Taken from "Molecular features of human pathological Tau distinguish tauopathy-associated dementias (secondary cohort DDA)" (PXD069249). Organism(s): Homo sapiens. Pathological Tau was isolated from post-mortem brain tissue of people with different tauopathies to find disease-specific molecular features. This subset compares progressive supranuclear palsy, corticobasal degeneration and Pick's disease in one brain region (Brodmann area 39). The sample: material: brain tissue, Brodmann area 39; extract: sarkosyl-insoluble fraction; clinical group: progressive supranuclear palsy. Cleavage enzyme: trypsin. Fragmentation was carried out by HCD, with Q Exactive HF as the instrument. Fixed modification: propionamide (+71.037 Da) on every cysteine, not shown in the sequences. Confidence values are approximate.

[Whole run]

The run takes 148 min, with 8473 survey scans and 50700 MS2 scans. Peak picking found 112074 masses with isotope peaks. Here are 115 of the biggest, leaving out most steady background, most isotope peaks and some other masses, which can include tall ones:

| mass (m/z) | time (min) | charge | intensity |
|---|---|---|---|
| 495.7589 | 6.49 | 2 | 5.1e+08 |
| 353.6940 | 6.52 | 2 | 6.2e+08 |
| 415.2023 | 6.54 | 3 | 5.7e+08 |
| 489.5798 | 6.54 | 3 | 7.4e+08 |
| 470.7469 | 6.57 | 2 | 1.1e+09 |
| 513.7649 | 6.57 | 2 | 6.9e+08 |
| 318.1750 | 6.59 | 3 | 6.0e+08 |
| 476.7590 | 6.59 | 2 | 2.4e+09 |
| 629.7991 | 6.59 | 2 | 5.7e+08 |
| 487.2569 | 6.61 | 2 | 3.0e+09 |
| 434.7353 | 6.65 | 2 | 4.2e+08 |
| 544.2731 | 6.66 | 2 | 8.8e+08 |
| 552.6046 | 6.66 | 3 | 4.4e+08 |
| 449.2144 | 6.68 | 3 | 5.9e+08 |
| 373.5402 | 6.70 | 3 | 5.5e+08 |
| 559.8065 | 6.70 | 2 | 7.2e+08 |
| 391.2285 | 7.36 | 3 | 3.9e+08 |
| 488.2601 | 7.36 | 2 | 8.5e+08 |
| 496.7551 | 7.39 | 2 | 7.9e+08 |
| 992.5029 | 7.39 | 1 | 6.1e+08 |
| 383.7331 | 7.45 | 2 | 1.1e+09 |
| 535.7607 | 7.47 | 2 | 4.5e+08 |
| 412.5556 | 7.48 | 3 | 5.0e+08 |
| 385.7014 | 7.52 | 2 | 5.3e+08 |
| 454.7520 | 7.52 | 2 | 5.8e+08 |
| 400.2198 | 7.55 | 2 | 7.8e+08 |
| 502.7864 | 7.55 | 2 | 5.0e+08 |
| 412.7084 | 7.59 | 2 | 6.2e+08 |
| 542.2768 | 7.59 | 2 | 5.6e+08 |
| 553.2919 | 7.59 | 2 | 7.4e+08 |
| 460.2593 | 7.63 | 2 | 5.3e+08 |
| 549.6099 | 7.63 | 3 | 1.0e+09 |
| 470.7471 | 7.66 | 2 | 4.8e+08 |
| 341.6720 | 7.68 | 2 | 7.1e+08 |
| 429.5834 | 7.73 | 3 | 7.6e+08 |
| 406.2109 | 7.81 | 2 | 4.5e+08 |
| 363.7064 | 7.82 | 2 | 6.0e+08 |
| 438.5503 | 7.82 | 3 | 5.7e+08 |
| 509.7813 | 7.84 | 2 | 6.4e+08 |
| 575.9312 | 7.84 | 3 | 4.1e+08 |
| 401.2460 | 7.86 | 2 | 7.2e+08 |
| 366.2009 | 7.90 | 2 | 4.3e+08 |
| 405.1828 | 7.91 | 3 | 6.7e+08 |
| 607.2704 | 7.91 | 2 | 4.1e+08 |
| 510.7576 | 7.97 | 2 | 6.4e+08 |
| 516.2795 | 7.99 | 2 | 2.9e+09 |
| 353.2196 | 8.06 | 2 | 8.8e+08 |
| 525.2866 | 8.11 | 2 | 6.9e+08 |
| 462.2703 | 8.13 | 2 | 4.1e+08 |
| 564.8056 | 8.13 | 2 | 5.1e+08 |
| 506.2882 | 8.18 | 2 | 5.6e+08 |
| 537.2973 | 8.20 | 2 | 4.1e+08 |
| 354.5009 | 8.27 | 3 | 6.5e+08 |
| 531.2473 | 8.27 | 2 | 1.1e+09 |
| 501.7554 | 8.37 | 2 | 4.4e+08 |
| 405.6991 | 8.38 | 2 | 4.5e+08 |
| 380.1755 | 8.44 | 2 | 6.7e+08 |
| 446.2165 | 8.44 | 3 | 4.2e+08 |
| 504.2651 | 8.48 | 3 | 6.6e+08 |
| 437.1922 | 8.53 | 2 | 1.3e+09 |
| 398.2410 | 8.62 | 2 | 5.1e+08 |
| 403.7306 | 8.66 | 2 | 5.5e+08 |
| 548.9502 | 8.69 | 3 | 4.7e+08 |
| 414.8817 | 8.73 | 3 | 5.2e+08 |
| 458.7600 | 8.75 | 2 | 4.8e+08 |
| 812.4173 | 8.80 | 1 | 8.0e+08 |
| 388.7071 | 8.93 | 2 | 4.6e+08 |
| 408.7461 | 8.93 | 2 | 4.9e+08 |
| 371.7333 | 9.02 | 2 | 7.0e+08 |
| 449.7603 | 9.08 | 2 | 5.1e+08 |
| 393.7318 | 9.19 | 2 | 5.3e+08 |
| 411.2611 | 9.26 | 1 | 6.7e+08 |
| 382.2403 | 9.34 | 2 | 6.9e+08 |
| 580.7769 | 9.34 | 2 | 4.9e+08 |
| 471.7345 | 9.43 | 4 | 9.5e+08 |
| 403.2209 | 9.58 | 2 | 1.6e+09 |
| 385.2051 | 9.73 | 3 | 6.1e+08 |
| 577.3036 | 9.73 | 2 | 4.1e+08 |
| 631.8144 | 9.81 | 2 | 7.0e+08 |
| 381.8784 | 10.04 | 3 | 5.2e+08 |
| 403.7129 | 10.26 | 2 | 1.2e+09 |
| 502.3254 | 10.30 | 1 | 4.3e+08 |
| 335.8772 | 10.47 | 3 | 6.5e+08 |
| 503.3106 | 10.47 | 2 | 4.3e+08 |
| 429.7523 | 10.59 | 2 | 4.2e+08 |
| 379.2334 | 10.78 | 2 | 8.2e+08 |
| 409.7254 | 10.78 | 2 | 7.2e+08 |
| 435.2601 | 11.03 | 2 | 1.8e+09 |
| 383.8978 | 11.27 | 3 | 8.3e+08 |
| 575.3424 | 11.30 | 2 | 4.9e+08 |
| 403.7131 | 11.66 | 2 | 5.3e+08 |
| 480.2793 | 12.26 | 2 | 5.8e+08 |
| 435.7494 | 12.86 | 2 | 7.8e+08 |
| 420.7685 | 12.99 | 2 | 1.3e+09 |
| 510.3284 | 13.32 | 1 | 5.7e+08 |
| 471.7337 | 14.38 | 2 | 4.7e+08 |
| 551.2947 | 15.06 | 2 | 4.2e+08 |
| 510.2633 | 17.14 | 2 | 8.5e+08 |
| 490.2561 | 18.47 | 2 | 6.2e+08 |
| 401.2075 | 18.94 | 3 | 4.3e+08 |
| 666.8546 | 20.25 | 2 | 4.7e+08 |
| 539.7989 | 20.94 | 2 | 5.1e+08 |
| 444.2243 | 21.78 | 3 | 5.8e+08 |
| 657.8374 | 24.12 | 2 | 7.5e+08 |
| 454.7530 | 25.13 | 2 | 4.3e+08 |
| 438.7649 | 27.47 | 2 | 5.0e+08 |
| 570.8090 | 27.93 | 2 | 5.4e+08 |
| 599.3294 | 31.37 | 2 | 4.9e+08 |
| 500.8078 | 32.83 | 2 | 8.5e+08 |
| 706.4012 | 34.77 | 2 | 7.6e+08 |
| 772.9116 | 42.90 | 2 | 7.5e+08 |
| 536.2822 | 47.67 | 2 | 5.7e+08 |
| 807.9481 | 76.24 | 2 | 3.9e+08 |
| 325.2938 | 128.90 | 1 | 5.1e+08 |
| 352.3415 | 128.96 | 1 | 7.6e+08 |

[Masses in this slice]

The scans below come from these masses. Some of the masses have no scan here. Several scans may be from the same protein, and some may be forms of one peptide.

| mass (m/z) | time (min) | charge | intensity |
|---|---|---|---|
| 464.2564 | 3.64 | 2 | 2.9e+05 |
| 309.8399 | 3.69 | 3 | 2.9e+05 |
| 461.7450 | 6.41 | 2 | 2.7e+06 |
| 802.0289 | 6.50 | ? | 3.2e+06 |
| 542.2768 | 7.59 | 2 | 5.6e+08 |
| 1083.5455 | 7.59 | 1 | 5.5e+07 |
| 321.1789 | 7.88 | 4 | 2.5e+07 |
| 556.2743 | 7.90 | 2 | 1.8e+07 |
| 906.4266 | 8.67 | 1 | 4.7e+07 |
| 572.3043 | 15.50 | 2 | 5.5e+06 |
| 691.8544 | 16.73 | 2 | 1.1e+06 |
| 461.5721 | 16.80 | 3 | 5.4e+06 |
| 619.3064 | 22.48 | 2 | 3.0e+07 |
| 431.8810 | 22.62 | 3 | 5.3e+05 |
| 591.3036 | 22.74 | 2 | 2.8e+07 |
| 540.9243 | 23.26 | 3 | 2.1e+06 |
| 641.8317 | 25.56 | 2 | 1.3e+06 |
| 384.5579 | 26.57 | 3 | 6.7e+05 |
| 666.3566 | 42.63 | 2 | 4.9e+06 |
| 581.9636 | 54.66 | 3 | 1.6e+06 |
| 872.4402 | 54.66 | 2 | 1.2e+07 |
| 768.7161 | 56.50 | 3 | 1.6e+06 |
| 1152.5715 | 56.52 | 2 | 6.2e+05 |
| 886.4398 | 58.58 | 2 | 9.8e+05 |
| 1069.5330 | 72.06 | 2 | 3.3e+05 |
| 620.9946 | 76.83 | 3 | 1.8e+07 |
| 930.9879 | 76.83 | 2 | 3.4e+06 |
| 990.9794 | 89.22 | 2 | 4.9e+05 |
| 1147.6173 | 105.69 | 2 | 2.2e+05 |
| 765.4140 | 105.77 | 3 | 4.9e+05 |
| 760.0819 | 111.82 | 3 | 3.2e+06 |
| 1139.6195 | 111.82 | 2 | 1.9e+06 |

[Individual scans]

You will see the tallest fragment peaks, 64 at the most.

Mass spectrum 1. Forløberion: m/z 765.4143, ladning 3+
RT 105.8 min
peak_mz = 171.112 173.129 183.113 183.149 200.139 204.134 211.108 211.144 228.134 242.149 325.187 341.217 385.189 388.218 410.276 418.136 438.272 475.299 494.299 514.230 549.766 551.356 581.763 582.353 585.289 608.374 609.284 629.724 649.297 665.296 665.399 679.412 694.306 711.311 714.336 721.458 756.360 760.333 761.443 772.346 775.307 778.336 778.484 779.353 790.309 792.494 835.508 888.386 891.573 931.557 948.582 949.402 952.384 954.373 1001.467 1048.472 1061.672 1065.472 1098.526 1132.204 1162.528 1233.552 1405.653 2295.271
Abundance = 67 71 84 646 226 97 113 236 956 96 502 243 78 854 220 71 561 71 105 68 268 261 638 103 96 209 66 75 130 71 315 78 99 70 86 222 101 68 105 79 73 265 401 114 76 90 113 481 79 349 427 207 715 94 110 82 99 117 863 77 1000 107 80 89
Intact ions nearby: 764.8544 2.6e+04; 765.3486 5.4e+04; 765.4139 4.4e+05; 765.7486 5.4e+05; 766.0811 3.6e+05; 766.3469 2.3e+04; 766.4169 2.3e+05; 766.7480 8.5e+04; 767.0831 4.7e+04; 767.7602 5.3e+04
Annotated peaks: 1162.53: y10, 228.13: b2, 1098.53: y10-CH4SO, 388.22: y4, 952.38: y8, 183.15: LP-CO internal, 581.76: y10++, 438.27: b4, 325.19: NLP internal, 888.39: y8-CH4SO, 948.58: b9, 778.48: b7, 931.56: b9-NH3, 665.40: b6, 549.77: y10-CH4SO++, 778.34: y7, 551.36: b5, 341.22: b3, 211.14: LP internal, 200.14: a2, 410.28: a4, 608.37: PINIIG internal, 649.30: y6, 1065.47: y9, 211.11: b2-NH3, 1001.47: y9-CH4SO, 1233.55: y11, 761.44: b7-NH3, 1061.67: b10, 204.13: y2, 242.15: GLA internal, 714.34: y7-CH4SO, 891.57: b8, 385.19: PLC internal, 775.31: PLCENM[Oxidation] internal, 418.14: CEN internal, 514.23: PLCE internal, 760.33: y7-H2O, 171.11: IG internal
Candidate: LNLPINIIGLAPLCENM[Oxidation]PSGK
Posterior probability: 0.99

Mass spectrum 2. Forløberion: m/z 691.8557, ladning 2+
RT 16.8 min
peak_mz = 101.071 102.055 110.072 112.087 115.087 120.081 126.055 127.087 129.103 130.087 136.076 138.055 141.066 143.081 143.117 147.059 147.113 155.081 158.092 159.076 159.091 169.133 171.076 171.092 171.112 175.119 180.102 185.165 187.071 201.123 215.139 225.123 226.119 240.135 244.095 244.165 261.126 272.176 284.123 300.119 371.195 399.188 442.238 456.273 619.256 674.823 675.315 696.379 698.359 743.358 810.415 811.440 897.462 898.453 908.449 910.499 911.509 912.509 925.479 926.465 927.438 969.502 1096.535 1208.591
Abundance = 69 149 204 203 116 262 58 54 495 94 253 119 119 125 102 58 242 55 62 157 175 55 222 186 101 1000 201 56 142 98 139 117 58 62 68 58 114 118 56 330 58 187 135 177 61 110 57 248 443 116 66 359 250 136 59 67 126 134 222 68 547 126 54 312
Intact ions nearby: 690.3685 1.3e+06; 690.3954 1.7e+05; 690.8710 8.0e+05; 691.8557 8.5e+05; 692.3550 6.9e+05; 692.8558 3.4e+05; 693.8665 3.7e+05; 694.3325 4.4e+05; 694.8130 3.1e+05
Annotated peaks: 175.12: y1, 927.44: y9, 1208.59: b11, 925.48: b8, 112.09: imm. R-NH3, 456.27: b3, 159.09: imm. W, 272.18: a2, 743.36: y7, 158.09: y1-NH3, 908.45: b8-NH3, 284.12: PAD internal
Candidate: WLRPSGPMPADR
Posterior probability: 0.90

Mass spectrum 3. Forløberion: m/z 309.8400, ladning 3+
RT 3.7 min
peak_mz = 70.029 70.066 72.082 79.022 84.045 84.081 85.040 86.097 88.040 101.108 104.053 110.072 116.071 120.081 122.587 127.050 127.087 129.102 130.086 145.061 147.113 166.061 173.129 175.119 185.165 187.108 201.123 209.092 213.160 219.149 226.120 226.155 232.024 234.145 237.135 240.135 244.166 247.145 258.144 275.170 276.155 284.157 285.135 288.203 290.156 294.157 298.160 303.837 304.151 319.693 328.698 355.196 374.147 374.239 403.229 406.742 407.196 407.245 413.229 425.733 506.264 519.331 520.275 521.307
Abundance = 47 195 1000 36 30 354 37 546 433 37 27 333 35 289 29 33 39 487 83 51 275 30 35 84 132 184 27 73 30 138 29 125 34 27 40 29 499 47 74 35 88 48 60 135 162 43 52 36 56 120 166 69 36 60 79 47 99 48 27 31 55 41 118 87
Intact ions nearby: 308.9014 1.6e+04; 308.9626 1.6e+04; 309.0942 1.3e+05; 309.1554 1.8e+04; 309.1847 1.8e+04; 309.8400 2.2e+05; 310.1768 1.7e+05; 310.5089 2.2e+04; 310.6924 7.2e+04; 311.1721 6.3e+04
Annotated peaks: 72.08: imm. V, 244.17: y2, 129.10: y1-H2O, 88.04: a1, 84.08: imm. K-NH3, 110.07: imm. H, 120.08: imm. F, 147.11: y1, 70.07: imm. P, 328.70: y5++, 226.16: y2-H2O, 130.09: y1-NH3, 285.14: HF internal, 145.06: a2, 407.25: y7++ isotope, 406.74: y7++, 294.16: GVH internal, 519.33: y4, 237.14: VH internal, 101.11: imm. K, 303.84: parent-H2O+++, 122.59: y2++, 413.23: HFK internal
Candidate: DGVHFKPK
Posterior probability: 0.99

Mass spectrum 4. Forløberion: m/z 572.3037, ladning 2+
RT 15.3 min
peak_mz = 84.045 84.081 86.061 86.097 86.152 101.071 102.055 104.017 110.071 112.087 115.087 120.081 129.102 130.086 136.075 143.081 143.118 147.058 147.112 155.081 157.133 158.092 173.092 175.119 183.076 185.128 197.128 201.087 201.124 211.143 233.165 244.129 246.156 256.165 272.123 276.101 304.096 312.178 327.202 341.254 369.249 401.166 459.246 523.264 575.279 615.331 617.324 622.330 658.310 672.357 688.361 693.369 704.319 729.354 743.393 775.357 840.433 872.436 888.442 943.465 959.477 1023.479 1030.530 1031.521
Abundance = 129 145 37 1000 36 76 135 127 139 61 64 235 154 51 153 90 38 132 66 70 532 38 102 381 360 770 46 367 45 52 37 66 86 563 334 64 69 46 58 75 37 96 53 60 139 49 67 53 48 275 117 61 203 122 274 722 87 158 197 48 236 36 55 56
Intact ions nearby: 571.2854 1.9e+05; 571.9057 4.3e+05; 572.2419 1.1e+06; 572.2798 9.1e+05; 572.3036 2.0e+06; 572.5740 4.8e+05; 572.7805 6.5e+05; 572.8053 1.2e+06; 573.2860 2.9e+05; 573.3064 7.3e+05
Annotated peaks: 86.10: imm. L/I, 185.13: b2, 775.36: y7, 256.17: b3, 157.13: a2, 175.12: y1, 201.09: AE internal, 183.08: AE-H2O internal, 272.12: S[Formyl]GV internal, 959.48: y9, 704.32: y6, 888.44: y8, 575.28: y5, 102.06: imm. E, 84.05: imm. E-H2O, 173.09: AE-CO internal, 401.17: ES[Formyl]GV internal, 143.08: AA internal, 341.25: a4, 115.09: AA-CO internal, 112.09: imm. R-NH3, 327.20: AAIA internal, 158.09: y1-NH3, 369.25: b4
Candidate: LAAIAES[Formyl]GVER
Posterior probability: 0.85

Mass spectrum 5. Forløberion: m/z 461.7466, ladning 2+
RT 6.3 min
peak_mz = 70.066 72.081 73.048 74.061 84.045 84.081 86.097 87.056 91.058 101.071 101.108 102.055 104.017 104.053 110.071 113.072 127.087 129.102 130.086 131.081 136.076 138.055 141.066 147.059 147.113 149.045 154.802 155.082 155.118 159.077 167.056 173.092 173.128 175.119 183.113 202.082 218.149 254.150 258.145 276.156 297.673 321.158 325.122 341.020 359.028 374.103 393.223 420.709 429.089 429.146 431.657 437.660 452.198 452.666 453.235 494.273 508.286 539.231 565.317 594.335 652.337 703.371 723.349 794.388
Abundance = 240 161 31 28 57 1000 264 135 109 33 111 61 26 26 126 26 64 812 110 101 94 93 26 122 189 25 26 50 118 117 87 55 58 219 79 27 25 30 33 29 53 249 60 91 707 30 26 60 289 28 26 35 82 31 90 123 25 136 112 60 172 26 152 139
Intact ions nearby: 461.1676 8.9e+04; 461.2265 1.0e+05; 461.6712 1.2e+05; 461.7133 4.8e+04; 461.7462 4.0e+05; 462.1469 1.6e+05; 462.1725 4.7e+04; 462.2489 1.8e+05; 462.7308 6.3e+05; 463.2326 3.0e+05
Annotated peaks: 84.08: imm. K-NH3, 129.10: y1-H2O, 86.10: imm. L/I, 321.16: y2, 147.11: y1, 723.35: y6, 794.39: y7, 539.23: y4, 101.11: a1, 130.09: y1-NH3, 453.24: parent-NH3++, 452.20: y3, 183.11: b2-NH3, 254.15: b3-NH3, 104.05: imm. M
Candidate: KAALSMCK
Posterior probability: 0.99

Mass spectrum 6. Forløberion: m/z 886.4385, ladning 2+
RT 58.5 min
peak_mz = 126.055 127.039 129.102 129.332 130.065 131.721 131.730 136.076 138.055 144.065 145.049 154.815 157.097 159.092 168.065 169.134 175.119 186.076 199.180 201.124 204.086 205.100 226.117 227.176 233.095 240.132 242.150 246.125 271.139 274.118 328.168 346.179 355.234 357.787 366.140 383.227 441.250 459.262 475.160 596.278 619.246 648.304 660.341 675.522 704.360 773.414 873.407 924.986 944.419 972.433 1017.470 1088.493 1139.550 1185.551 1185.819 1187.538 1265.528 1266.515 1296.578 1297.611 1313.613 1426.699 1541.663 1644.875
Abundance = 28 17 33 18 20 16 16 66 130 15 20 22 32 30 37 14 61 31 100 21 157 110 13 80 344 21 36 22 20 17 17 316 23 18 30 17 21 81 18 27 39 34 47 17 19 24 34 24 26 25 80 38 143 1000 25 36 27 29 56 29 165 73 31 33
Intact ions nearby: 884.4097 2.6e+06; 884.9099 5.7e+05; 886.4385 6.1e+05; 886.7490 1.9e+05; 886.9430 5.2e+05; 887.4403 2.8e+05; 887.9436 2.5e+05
Annotated peaks: 1185.55: y11, 233.10: b2, 346.18: b3, 1313.61: y12, 205.10: a2, 199.18: LL-CO internal, 459.26: b4, 227.18: LL internal, 1017.47: y9, 1426.70: y13, 136.08: imm. Y, 175.12: y1, 1296.58: y12-NH3, 1088.49: y10, 242.15: LQ internal, 873.41: y7, 648.30: y12-H2O++, 355.23: LLQ internal, 201.12: SL internal, 441.25: b4-H2O, 328.17: b3-H2O, 226.12: QP internal
Candidate: TMLLQPAGSLGSYS[Formyl]YR
Posterior probability: 0.45
Lower-ranked matches: TMLLQPAGSLGS[Formyl]YSYR [0.40]
Same sequence; the site is what is uncertain.

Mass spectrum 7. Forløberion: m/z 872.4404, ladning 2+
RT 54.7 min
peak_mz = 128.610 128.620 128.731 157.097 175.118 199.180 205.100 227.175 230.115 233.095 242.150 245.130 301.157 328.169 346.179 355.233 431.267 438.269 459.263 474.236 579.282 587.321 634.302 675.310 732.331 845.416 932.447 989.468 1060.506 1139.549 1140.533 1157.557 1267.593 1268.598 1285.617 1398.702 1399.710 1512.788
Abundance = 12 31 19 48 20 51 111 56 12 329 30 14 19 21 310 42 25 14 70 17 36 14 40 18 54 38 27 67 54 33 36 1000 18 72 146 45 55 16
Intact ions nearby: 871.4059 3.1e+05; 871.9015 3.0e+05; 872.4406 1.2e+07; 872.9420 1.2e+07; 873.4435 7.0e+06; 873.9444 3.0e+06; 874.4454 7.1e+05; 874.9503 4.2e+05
Annotated peaks: 1157.56: y11, 233.10: b2, 346.18: b3, 1285.62: y12, 205.10: a2, 1268.60: y12-NH3, 459.26: b4, 989.47: y9, 227.18: LL internal, 1399.71: y13 isotope, 1060.51: y10, 732.33: y6, 199.18: LL-CO internal, 1398.70: y13, 355.23: LLQ internal, 634.30: y12-H2O++, 845.42: y7, 579.28: y11++, 1140.53: y11-NH3, 1139.55: y11-H2O, 242.15: LQ internal, 932.45: y8, 431.27: a4, 328.17: b3-H2O, 175.12: y1, 675.31: y5, 587.32: b5, 245.13: ML internal
Candidate: TMLLQPAGSLGSYSYR
Posterior probability: 0.99

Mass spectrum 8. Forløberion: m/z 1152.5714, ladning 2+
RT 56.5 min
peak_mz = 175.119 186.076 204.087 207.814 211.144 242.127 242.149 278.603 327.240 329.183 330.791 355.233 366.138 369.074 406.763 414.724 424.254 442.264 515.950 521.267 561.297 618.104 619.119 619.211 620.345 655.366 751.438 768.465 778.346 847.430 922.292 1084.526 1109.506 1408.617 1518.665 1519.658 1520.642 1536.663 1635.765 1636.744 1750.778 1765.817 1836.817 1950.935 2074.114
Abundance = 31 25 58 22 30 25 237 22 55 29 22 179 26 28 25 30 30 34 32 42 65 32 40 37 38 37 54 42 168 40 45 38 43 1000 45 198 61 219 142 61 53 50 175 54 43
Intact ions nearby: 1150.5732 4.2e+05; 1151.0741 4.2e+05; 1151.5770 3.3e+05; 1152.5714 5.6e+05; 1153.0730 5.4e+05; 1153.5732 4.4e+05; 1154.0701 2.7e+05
Annotated peaks: 1408.62: y12, 242.15: b3, 1536.66: y13, 1519.66: y13-NH3, 355.23: b4, 1836.82: y16, 778.35: y6, 1635.77: y14, 327.24: a4, 751.44: b8-NH3, 1518.67: y13-H2O, 1109.51: y9, 768.47: b8, 175.12: y1, 329.18: VTQ internal
Candidate: GALILSNVQPSDTMVTQCEAR
Posterior probability: 0.90

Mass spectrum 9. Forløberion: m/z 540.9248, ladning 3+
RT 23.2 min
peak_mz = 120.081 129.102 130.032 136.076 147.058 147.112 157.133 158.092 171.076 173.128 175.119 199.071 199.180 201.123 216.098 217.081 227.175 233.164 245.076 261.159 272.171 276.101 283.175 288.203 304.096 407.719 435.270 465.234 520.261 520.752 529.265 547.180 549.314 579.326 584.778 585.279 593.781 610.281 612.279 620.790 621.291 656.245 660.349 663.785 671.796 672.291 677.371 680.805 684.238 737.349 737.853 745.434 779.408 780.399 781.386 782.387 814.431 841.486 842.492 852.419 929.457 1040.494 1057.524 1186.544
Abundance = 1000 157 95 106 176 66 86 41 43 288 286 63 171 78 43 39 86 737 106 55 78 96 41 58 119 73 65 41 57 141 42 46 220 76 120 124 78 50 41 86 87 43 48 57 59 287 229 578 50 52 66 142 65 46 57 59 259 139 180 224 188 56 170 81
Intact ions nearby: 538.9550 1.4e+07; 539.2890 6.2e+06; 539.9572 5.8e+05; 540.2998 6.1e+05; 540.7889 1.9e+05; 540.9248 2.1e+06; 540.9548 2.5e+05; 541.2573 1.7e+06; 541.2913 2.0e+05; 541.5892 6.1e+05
Annotated peaks: 120.08: imm. F, 233.16: a2, 680.81: y10++, 672.29: y10-NH3++, 175.12: y1, 814.43: y6, 677.37: y5, 549.31: y4, 929.46: y7, 1057.52: y8, 520.75: y8-NH3++, 585.28: y9-H2O++ isotope, 584.78: y9-H2O++, 304.10: CE internal, 276.10: CE-CO internal, 593.78: y9++, 407.72: y6++, 737.85: y11++ isotope, 435.27: y3, 671.80: y10-H2O++, 288.20: y2, 520.26: y8-H2O++, 1040.49: y8-NH3, 261.16: b2, 737.35: y11++, 660.35: y5-NH3, 547.18: CEQD internal, 529.27: y8++, 465.23: y7++, 158.09: y1-NH3
Candidate: FICEQDHQNFLR
Posterior probability: 0.99

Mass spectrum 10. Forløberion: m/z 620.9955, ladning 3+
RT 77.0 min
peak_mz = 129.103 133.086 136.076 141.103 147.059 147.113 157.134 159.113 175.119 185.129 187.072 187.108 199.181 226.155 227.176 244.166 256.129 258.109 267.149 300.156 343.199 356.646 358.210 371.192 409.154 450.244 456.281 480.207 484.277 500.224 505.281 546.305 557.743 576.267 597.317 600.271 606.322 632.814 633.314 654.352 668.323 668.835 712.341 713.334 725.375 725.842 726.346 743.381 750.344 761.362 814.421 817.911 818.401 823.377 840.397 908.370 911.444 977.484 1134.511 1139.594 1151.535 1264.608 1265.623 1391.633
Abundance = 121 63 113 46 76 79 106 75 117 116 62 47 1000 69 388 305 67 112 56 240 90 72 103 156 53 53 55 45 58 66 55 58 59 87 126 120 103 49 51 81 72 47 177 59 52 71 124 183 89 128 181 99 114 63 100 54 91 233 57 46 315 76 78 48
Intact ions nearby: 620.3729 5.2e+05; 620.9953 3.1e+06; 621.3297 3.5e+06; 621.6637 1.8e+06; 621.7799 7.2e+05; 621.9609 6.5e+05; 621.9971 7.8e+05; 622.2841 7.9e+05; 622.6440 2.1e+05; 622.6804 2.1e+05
Annotated peaks: 199.18: a2, 227.18: b2, 1151.54: y9, 244.17: y2, 300.16: LAD internal, 977.48: y8, 743.38: y6, 814.42: y7, 371.19: LADA internal, 761.36: y13++, 726.35: y6-NH3, 129.10: y1-H2O, 185.13: LA internal, 136.08: imm. Y, 258.11: ADA internal, 157.13: LA-CO internal, 606.32: y5, 358.21: y3, 817.91: y14++, 576.27: y9++, 147.11: y1, 1265.62: y10 isotope, 1264.61: y10, 668.32: y11++, 725.84: y12++, 226.16: y2-H2O, 500.22: HTFN internal, 187.07: AD internal, 1134.51: y9-NH3, 505.28: y4, 409.15: CYA internal, 725.38: y6-H2O, 633.31: y10++ isotope, 632.81: y10++
Candidate: LILADALCYAHTFNPK
Posterior probability: 0.99

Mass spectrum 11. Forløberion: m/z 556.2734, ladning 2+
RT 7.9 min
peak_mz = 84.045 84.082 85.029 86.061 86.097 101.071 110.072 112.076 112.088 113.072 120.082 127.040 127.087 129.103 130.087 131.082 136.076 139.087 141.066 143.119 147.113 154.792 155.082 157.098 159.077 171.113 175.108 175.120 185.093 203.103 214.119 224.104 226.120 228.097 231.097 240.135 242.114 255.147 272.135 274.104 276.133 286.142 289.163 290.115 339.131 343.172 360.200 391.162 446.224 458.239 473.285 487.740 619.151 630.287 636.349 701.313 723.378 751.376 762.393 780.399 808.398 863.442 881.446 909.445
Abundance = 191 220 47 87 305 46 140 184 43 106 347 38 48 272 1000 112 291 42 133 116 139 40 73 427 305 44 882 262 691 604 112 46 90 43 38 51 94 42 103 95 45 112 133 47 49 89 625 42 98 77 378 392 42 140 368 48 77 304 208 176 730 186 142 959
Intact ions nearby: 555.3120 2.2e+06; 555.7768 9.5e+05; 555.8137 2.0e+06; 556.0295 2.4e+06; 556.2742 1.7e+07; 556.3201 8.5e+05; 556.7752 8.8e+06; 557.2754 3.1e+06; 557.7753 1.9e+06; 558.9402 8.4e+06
Annotated peaks: 909.45: y8, 175.11: a2, 808.40: y7, 185.09: b2-H2O, 360.20: y3, 203.10: b2, 473.29: y4, 636.35: y5, 86.10: imm. L/I, 159.08: TG internal, 751.38: y6, 136.08: imm. Y, 175.12: y1, 141.07: TG-H2O internal, 289.16: y2, 131.08: TG-CO internal, 286.14: b3-H2O, 272.14: y2-NH3, 446.22: y8-H2O++, 274.10: TGS[Formyl] internal, 343.17: y3-NH3, 112.09: imm. R-NH3
Candidate: TTTGS[Formyl]YIANR
Posterior probability: 0.90

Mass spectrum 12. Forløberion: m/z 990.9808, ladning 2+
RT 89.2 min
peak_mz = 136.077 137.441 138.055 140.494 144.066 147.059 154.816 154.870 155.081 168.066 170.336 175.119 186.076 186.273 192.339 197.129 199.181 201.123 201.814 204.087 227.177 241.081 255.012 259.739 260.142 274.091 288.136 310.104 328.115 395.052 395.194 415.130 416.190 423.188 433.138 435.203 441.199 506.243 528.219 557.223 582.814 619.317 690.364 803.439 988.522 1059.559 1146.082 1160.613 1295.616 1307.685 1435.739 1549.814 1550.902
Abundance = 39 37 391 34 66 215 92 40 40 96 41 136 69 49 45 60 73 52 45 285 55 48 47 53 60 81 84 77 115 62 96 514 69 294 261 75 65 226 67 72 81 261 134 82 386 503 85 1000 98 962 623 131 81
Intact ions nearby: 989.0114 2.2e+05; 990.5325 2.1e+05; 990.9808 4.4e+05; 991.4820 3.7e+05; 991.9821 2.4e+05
Annotated peaks: 1160.61: y11, 1307.69: y12, 1435.74: y13, 415.13: b3-H2O, 1059.56: y10, 988.52: y9, 433.14: b3, 619.32: y5, 506.24: y4, 175.12: y1, 690.36: y6, 288.14: CL internal, 803.44: y7, 435.20: y3, 528.22: b4-H2O, 260.14: CL-CO internal, 241.08: b2-H2O
Candidate: EECLQFTANALALAMER
Posterior probability: 0.99

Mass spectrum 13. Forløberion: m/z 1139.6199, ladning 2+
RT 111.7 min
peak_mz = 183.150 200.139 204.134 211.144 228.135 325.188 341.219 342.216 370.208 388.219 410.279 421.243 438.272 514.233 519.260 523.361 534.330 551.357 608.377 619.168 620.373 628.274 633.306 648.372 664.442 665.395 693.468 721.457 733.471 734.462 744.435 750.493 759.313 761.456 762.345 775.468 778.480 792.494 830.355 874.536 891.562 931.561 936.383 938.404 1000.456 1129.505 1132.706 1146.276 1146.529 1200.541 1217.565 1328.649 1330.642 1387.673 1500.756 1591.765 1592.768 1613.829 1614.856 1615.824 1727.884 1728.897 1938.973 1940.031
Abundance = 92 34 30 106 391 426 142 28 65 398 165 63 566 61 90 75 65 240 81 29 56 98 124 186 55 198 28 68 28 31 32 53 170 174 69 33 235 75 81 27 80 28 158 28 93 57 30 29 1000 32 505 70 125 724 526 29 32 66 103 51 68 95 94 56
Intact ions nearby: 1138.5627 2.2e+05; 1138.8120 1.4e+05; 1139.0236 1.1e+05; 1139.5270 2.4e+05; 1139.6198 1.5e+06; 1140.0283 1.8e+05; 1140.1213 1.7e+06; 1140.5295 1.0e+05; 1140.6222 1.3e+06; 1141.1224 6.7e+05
Compared with scan 1, the neutral mass is about 16.00 Da lighter. Recurring here: scan 1's b3, b4, b5, b6, b7, b8, y2 and y4. Shifted by that mass: scan 1's y6 to 633.31, y7 to 762.35, y8 to 936.38, y10 to 1146.53, y11 to 1217.57.
Annotated peaks: 1146.53: y10, 1387.67: y13, 438.27: b4, 1500.76: y14, 1217.57: y11, 325.19: NLP internal, 388.22: y4, 228.14: b2, 551.36: b5, 778.48: b7, 665.40: b6, 648.37: b6-NH3, 761.46: b7-NH3, 759.31: PLCENM internal, 410.28: a4, 936.38: y8, 341.22: b3, 1330.64: y12, 633.31: y6, 211.14: LP internal, 628.27: PLCEN internal, 1728.90: y16 isotope, 183.15: LP-CO internal, 519.26: y5, 608.38: PINIIG internal, 891.56: b8, 523.36: a5, 762.35: y7, 1727.88: y16, 1613.83: y15, 534.33: b5-NH3, 370.21: y4-H2O, 421.24: b4-NH3, 514.23: PLCE internal, 1129.51: y10-NH3, 750.49: a7, 200.14: a2, 1200.54: y11-NH3, 1132.71: b11, 204.13: y2, 931.56: b9-NH3, 874.54: b8-NH3
Candidate: LNLPINIIGLAPLCENMPSGK
Posterior probability: 0.99

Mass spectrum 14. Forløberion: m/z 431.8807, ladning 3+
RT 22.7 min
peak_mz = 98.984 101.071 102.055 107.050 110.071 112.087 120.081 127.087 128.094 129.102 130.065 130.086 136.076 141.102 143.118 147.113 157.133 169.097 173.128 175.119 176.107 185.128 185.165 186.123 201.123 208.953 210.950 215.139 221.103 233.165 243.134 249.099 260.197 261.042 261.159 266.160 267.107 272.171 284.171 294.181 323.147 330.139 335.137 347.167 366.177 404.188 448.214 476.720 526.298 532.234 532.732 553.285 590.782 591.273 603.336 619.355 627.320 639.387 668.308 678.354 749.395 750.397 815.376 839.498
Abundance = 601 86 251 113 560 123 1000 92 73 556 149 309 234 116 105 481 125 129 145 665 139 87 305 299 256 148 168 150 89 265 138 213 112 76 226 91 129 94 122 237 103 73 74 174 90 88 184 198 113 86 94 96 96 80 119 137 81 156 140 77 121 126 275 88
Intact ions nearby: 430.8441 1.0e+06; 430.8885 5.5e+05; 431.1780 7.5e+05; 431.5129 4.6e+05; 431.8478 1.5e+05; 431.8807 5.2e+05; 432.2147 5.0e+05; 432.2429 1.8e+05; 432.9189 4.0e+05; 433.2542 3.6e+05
Annotated peaks: 120.08: imm. F, 110.07: imm. H, 129.10: y1-H2O, 147.11: y1, 130.09: y1-NH3, 185.17: a2, 815.38: y6, 102.06: imm. E, 294.18: y2, 476.72: y7++, 668.31: y5, 590.78: y9++, 532.73: y8-NH3++, 366.18: VEH internal, 532.23: y8-H2O++
Candidate: LVEHFCAEFK
Posterior probability: 0.99

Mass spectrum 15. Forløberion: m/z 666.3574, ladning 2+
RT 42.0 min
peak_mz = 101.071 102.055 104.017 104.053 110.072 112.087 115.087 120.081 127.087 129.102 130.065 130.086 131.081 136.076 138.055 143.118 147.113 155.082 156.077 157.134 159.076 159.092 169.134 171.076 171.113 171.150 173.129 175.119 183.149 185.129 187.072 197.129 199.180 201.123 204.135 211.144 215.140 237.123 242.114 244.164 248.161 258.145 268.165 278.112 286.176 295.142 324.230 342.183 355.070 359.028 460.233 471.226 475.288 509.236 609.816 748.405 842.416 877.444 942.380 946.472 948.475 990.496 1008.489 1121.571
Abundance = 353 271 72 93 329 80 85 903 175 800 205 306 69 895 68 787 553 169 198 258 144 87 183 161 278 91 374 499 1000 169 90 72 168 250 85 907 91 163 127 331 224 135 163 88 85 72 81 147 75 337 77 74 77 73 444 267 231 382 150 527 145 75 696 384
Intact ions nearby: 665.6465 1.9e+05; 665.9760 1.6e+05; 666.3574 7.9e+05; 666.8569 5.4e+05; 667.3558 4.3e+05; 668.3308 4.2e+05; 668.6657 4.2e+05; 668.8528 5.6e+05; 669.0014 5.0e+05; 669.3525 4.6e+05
Annotated peaks: 183.15: a2, 211.14: b2, 129.10: y1-H2O, 1008.49: y8, 147.11: y1, 609.82: y10++, 1121.57: y9, 877.44: y7, 101.07: imm. Q, 130.09: y1-NH3, 102.06: imm. E, 748.41: y6, 248.16: y2, 342.18: PLM internal, 104.05: imm. M, 324.23: b3, 475.29: y4, 471.23: PLME internal
Candidate: LPLMECVQVTK
Posterior probability: 0.99

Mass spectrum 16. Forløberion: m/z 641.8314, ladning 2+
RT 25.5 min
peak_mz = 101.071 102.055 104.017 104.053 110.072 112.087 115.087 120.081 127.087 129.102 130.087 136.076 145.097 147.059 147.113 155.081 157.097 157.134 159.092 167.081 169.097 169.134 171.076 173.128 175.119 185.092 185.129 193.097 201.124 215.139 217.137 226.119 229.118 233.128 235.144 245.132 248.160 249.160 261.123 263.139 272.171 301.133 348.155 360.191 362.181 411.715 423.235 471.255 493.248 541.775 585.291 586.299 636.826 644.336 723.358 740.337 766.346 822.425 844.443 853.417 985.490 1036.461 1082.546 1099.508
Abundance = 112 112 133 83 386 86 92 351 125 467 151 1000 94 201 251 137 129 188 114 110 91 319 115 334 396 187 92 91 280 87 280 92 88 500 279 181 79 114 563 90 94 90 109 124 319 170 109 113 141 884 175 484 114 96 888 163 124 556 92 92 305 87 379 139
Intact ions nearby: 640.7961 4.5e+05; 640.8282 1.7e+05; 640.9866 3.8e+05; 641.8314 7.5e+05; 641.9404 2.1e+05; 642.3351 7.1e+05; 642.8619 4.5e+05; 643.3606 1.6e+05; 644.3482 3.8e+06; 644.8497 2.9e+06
Annotated peaks: 136.08: imm. Y, 723.36: y5, 541.78: y8++, 261.12: PY internal, 822.43: y6, 233.13: PY-CO internal, 586.30: y4, 175.12: y1, 110.07: imm. H, 1082.55: y8, 120.08: imm. F, 173.13: a2, 362.18: y5++, 985.49: y7, 201.12: b2, 235.14: YV-CO internal, 185.09: SP internal, 585.29: y9++, 411.72: y6++, 493.25: y7++, 157.10: SP-CO internal, 360.19: PYV internal, 167.08: SP-H2O internal, 423.24: y3, 348.16: SPY internal, 263.14: YV internal, 112.09: imm. R-NH3
Candidate: LSPYVHYTFR
Posterior probability: 0.99

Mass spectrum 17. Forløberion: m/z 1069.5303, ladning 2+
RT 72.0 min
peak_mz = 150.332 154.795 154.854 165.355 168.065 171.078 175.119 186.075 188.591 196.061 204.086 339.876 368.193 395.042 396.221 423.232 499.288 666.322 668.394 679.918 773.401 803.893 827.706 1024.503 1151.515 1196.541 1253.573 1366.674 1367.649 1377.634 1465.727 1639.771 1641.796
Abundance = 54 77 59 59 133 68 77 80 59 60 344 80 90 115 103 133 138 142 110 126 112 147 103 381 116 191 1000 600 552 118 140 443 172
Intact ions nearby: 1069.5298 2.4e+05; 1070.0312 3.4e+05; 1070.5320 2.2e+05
Annotated peaks: 1253.57: y13, 1366.67: y14, 1639.77: y16, 1024.50: y10, 1196.54: y12, 666.32: y6, 1465.73: y15, 499.29: b5, 423.23: y3, 368.19: b4-H2O, 175.12: y1
Candidate: GITNLCVIGGDGSLTGADTFR
Posterior probability: 0.90

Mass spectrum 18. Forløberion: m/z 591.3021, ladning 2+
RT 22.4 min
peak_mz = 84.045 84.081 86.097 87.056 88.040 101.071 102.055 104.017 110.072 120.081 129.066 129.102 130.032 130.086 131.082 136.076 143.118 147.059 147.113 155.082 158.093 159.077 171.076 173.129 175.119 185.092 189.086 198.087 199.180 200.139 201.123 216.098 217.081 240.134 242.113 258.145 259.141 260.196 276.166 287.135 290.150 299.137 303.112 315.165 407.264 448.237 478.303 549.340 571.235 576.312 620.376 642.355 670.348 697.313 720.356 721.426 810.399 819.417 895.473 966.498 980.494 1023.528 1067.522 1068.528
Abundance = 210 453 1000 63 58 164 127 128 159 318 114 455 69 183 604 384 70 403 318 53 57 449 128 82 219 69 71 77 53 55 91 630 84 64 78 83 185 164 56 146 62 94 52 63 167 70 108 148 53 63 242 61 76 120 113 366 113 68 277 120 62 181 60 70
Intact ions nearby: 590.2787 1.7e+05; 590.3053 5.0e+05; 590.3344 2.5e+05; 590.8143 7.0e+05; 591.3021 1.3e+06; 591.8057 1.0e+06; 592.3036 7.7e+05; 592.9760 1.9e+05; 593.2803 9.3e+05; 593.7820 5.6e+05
Annotated peaks: 86.10: imm. L/I, 216.10: b3, 131.08: a2, 129.10: y1-H2O, 84.08: imm. K-NH3, 159.08: b2, 721.43: y7, 120.08: imm. F, 147.11: y1, 895.47: y8, 620.38: y6, 259.14: a4, 130.09: y1-NH3, 1023.53: y10, 407.26: y3, 101.07: AG-CO internal, 260.20: y2, 549.34: y5, 287.14: b4, 129.07: AG internal, 478.30: y4, 198.09: b3-H2O, 448.24: y8++, 315.17: TAAA internal, 290.15: AAF internal, 303.11: GAC internal
Candidate: SAGACTAAAFLK
Posterior probability: 0.99

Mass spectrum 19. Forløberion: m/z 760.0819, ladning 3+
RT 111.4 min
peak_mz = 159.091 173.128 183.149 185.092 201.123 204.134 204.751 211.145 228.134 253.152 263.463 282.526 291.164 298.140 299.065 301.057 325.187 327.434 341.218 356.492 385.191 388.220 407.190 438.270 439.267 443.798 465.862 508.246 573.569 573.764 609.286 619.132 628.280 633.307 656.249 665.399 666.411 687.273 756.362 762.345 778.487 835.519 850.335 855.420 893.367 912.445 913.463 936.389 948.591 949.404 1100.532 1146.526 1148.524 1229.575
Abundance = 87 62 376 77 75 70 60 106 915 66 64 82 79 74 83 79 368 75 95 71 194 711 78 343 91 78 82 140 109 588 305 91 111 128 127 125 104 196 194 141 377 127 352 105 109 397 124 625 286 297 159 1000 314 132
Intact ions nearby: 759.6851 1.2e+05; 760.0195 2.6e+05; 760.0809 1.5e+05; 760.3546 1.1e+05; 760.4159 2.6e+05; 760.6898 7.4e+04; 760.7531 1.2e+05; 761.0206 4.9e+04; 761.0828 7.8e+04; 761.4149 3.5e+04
Same neutral mass as scan 13, in a different charge state and at about the same time. The peaks in common include that scan's b6, b7, y2, y4, y6, y7, y8 and y10.
Annotated peaks: 1146.53: y10, 228.13: b2, 388.22: y4, 936.39: y8, 573.76: y10++, 778.49: b7, 183.15: LP-CO internal, 325.19: NLP internal, 438.27: b4, 609.29: y11++, 948.59: b9, 385.19: PLC internal, 762.35: y7, 633.31: y6, 665.40: b6, 628.28: PLCEN internal, 211.15: LP internal, 341.22: b3, 291.16: y3, 185.09: PS internal, 204.13: y2
Candidate: LNLPINIIGLAPLCENMPSGK
Posterior probability: 0.99

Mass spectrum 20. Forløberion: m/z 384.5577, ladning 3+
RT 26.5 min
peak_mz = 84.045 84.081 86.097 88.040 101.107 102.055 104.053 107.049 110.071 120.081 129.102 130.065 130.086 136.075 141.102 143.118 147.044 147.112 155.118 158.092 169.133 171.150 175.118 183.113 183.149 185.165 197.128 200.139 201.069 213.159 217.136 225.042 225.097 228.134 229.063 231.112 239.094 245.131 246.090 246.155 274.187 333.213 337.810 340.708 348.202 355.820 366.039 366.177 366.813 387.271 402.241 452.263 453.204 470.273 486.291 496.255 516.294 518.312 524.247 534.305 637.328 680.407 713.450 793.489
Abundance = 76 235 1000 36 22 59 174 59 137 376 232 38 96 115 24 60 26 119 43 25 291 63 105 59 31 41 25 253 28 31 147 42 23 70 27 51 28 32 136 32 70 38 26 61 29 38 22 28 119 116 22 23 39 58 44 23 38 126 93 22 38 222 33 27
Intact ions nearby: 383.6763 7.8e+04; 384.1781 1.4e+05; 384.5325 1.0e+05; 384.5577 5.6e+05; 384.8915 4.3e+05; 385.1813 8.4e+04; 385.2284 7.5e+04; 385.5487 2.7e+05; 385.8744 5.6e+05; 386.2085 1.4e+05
Annotated peaks: 86.10: imm. L/I, 84.08: imm. K-NH3, 129.10: y1-H2O, 680.41: y6, 104.05: imm. M, 217.14: a2, 110.07: imm. H, 147.11: y1, 130.09: y1-NH3, 340.71: y6++, 470.27: y4, 333.21: y3, 245.13: b2, 348.20: PLH internal, 793.49: y7, 452.26: y4-H2O, 534.31: PLHSV internal, 101.11: imm. K
Candidate: LMNLPLHSVK
Posterior probability: 0.99

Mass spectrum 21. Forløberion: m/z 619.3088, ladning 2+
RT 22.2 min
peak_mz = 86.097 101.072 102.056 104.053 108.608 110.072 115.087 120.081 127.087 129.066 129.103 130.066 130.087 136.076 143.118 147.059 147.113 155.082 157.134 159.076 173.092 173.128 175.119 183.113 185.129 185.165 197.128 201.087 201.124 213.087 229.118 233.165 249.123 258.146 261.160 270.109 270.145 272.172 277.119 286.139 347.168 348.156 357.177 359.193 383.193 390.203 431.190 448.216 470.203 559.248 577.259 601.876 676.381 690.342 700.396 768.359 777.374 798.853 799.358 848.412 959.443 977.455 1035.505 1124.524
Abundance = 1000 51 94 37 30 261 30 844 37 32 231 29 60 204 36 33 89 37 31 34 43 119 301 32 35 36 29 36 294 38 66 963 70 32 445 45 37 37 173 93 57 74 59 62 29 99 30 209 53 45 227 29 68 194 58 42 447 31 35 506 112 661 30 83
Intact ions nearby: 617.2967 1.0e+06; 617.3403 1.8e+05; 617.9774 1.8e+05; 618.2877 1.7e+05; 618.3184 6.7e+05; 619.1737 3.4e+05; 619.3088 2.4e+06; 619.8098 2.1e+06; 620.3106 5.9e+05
Annotated peaks: 86.10: imm. L/I, 233.17: a2, 120.08: imm. F, 977.46: y9, 848.41: y8, 777.37: y7, 261.16: b2, 175.12: y1, 201.12: SI internal, 577.26: y5, 448.22: y4, 690.34: y6, 277.12: FE internal, 173.13: SI-CO internal, 959.44: y9-H2O, 390.20: b3, 102.06: imm. E, 1124.52: y10, 348.16: FEA internal, 249.12: FE-CO internal, 347.17: y3, 559.25: y5-H2O, 173.09: EA-CO internal, 201.09: EA internal, 159.08: AS internal, 183.11: SI-H2O internal, 431.19: y4-NH3
Candidate: LFEASIETGDR
Posterior probability: 0.99

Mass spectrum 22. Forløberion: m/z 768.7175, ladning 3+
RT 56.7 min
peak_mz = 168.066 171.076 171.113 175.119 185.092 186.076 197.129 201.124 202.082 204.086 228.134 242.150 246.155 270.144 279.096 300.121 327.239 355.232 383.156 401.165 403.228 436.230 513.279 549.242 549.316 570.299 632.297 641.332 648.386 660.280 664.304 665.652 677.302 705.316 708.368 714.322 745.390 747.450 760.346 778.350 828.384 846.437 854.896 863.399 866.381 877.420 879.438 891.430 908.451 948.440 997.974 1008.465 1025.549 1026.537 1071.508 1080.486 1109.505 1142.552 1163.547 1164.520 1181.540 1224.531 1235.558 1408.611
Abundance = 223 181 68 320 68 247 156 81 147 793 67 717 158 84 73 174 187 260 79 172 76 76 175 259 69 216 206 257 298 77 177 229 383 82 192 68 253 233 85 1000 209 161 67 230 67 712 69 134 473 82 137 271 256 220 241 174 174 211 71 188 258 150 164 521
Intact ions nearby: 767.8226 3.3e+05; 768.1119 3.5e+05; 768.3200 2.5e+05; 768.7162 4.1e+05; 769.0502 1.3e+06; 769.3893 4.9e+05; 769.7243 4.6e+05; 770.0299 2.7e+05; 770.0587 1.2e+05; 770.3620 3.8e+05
Same neutral mass as scan 8, at another charge and at about the same time. The peaks in common include that scan's b3, b4, y1, y6, y9 and y12.
Annotated peaks: 778.35: y6, 242.15: b3, 877.42: y7, 1408.61: y12, 677.30: y5, 175.12: y1, 1008.47: y8, 355.23: b4, 549.24: y4, 327.24: a4, 300.12: PSD internal, 1109.51: y9, 401.17: PSDT internal, 246.16: y2, 1224.53: y10, 760.35: y6-H2O, 660.28: y5-NH3, 866.38: y15-H2O++
Candidate: GALILSNVQPSDTMVTQCEAR
Posterior probability: 0.99

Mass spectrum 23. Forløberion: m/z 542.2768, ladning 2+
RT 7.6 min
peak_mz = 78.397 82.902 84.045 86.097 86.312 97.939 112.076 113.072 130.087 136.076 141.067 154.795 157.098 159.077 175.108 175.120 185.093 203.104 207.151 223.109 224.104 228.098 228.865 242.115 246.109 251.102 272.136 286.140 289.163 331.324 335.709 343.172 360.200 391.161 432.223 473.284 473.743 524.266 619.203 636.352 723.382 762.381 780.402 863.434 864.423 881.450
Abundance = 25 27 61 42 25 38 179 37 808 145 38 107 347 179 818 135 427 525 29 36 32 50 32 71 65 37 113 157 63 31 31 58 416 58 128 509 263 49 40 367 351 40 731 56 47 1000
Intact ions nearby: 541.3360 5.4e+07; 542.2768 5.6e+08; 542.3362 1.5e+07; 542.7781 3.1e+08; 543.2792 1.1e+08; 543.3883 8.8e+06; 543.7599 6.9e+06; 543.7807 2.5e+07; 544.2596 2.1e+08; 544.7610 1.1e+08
Compared with scan 11, the neutral mass is about 27.99 Da lighter. Recurring here: scan 11's b2, y1, y2, y3, y4 and y5. Shifted by that mass: that scan's y6 to 723.38, y7 to 780.40, y8 to 881.45.
Annotated peaks: 881.45: y8, 175.11: a2, 780.40: y7, 203.10: b2, 473.28: y4, 185.09: b2-H2O, 360.20: y3, 636.35: y5, 723.38: y6, 159.08: TG internal, 286.14: b3-H2O, 136.08: imm. Y, 175.12: y1, 432.22: y8-H2O++, 272.14: y2-NH3, 246.11: TGS internal, 289.16: y2, 343.17: y3-NH3, 863.43: y8-H2O, 228.10: TGS-H2O internal, 864.42: y8-NH3, 86.10: imm. L/I, 141.07: TG-H2O internal, 251.10: SY internal, 223.11: SY-CO internal
Candidate: TTTGSYIANR
Posterior probability: 0.99

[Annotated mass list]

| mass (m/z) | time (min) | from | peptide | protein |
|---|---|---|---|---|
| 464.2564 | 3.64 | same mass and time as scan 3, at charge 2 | DGVHFKPK | L1CAM |
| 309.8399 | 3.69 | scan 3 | DGVHFKPK | L1CAM |
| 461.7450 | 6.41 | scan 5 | KAALSMCK | PTGDS |
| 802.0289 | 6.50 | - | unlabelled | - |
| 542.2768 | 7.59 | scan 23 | TTTGSYIANR | PSMB6 |
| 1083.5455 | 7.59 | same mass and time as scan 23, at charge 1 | TTTGSYIANR | PSMB6 |
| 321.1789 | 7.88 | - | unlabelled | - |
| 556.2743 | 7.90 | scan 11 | TTTGS[Formyl]YIANR | PSMB6 |
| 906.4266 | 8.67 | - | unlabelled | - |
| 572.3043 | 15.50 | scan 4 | LAAIAES[Formyl]GVER | PSMB6 |
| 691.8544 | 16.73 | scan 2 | WLRPSGPMPADR | L1CAM |
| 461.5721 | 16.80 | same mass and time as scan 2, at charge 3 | WLRPSGPMPADR | L1CAM |
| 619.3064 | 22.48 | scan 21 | LFEASIETGDR | LAP3 |
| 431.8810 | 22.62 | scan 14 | LVEHFCAEFK | HSPH1 |
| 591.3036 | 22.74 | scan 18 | SAGACTAAAFLK | LAP3 |
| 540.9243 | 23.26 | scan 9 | FICEQDHQNFLR | HSPH1 |
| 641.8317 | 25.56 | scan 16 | LSPYVHYTFR | L1CAM |
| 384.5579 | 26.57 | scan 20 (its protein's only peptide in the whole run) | LMNLPLHSVK | NIBAN1 (rests on one peptide) |
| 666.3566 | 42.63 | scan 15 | LPLMECVQVTK | PFKM |
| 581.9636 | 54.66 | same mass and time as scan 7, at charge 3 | TMLLQPAGSLGSYSYR | PTGDS |
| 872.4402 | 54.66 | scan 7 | TMLLQPAGSLGSYSYR | PTGDS |
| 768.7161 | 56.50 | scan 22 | GALILSNVQPSDTMVTQCEAR | L1CAM |
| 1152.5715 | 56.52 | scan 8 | GALILSNVQPSDTMVTQCEAR | L1CAM |
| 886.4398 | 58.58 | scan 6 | TMLLQPAGSLGSYS[Formyl]YR (site uncertain) | PTGDS |
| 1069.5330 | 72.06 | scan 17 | GITNLCVIGGDGSLTGADTFR | PFKM |
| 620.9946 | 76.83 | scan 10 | LILADALCYAHTFNPK | LAP3 |
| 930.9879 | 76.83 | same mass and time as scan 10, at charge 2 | LILADALCYAHTFNPK | LAP3 |
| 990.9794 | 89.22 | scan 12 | EECLQFTANALALAMER | PSMB6 |
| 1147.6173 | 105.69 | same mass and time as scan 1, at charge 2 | LNLPINIIGLAPLCENM[Oxidation]PSGK | LAP3 |
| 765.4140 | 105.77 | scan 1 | LNLPINIIGLAPLCENM[Oxidation]PSGK | LAP3 |
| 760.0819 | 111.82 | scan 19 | LNLPINIIGLAPLCENMPSGK | LAP3 |
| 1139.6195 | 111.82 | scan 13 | LNLPINIIGLAPLCENMPSGK | LAP3 |

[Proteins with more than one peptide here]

- Scans 1, 10, 13, 18, 19 and 21: 4 peptides of Cytosol aminopeptidase (LAP3, P28838). These scans cover residues 322-342, 369-384, 418-428 and 458-469 of its 519 residues.
- Scans 2, 3, 8, 16 and 22: 4 peptides of Neural cell adhesion molecule L1 (L1CAM, P32004). These scans cover residues 72-79, 276-287, 387-407 and 679-688 of its 1257 residues.
- Scans 4, 11, 12 and 23: 3 peptides of Proteasome subunit beta type-6 (PSMB6, P28072). These scans cover residues 54-63, 184-200 and 210-220 of its 239 residues.
- Scans 5, 6 and 7: 2 peptides of Prostaglandin-H2 D-isomerase (PTGDS, P41222). These scans cover residues 59-66 and 93-108 of its 190 residues.
- Scans 9 and 14: 2 peptides of Heat shock protein 105 kDa (HSPH1, Q92598). These scans cover residues 240-249 and 656-667 of its 858 residues.
- Scans 15 and 17: 2 peptides of ATP-dependent 6-phosphofructokinase, muscle type (PFKM, P08237). These scans cover residues 109-129 and 346-356 of its 780 residues.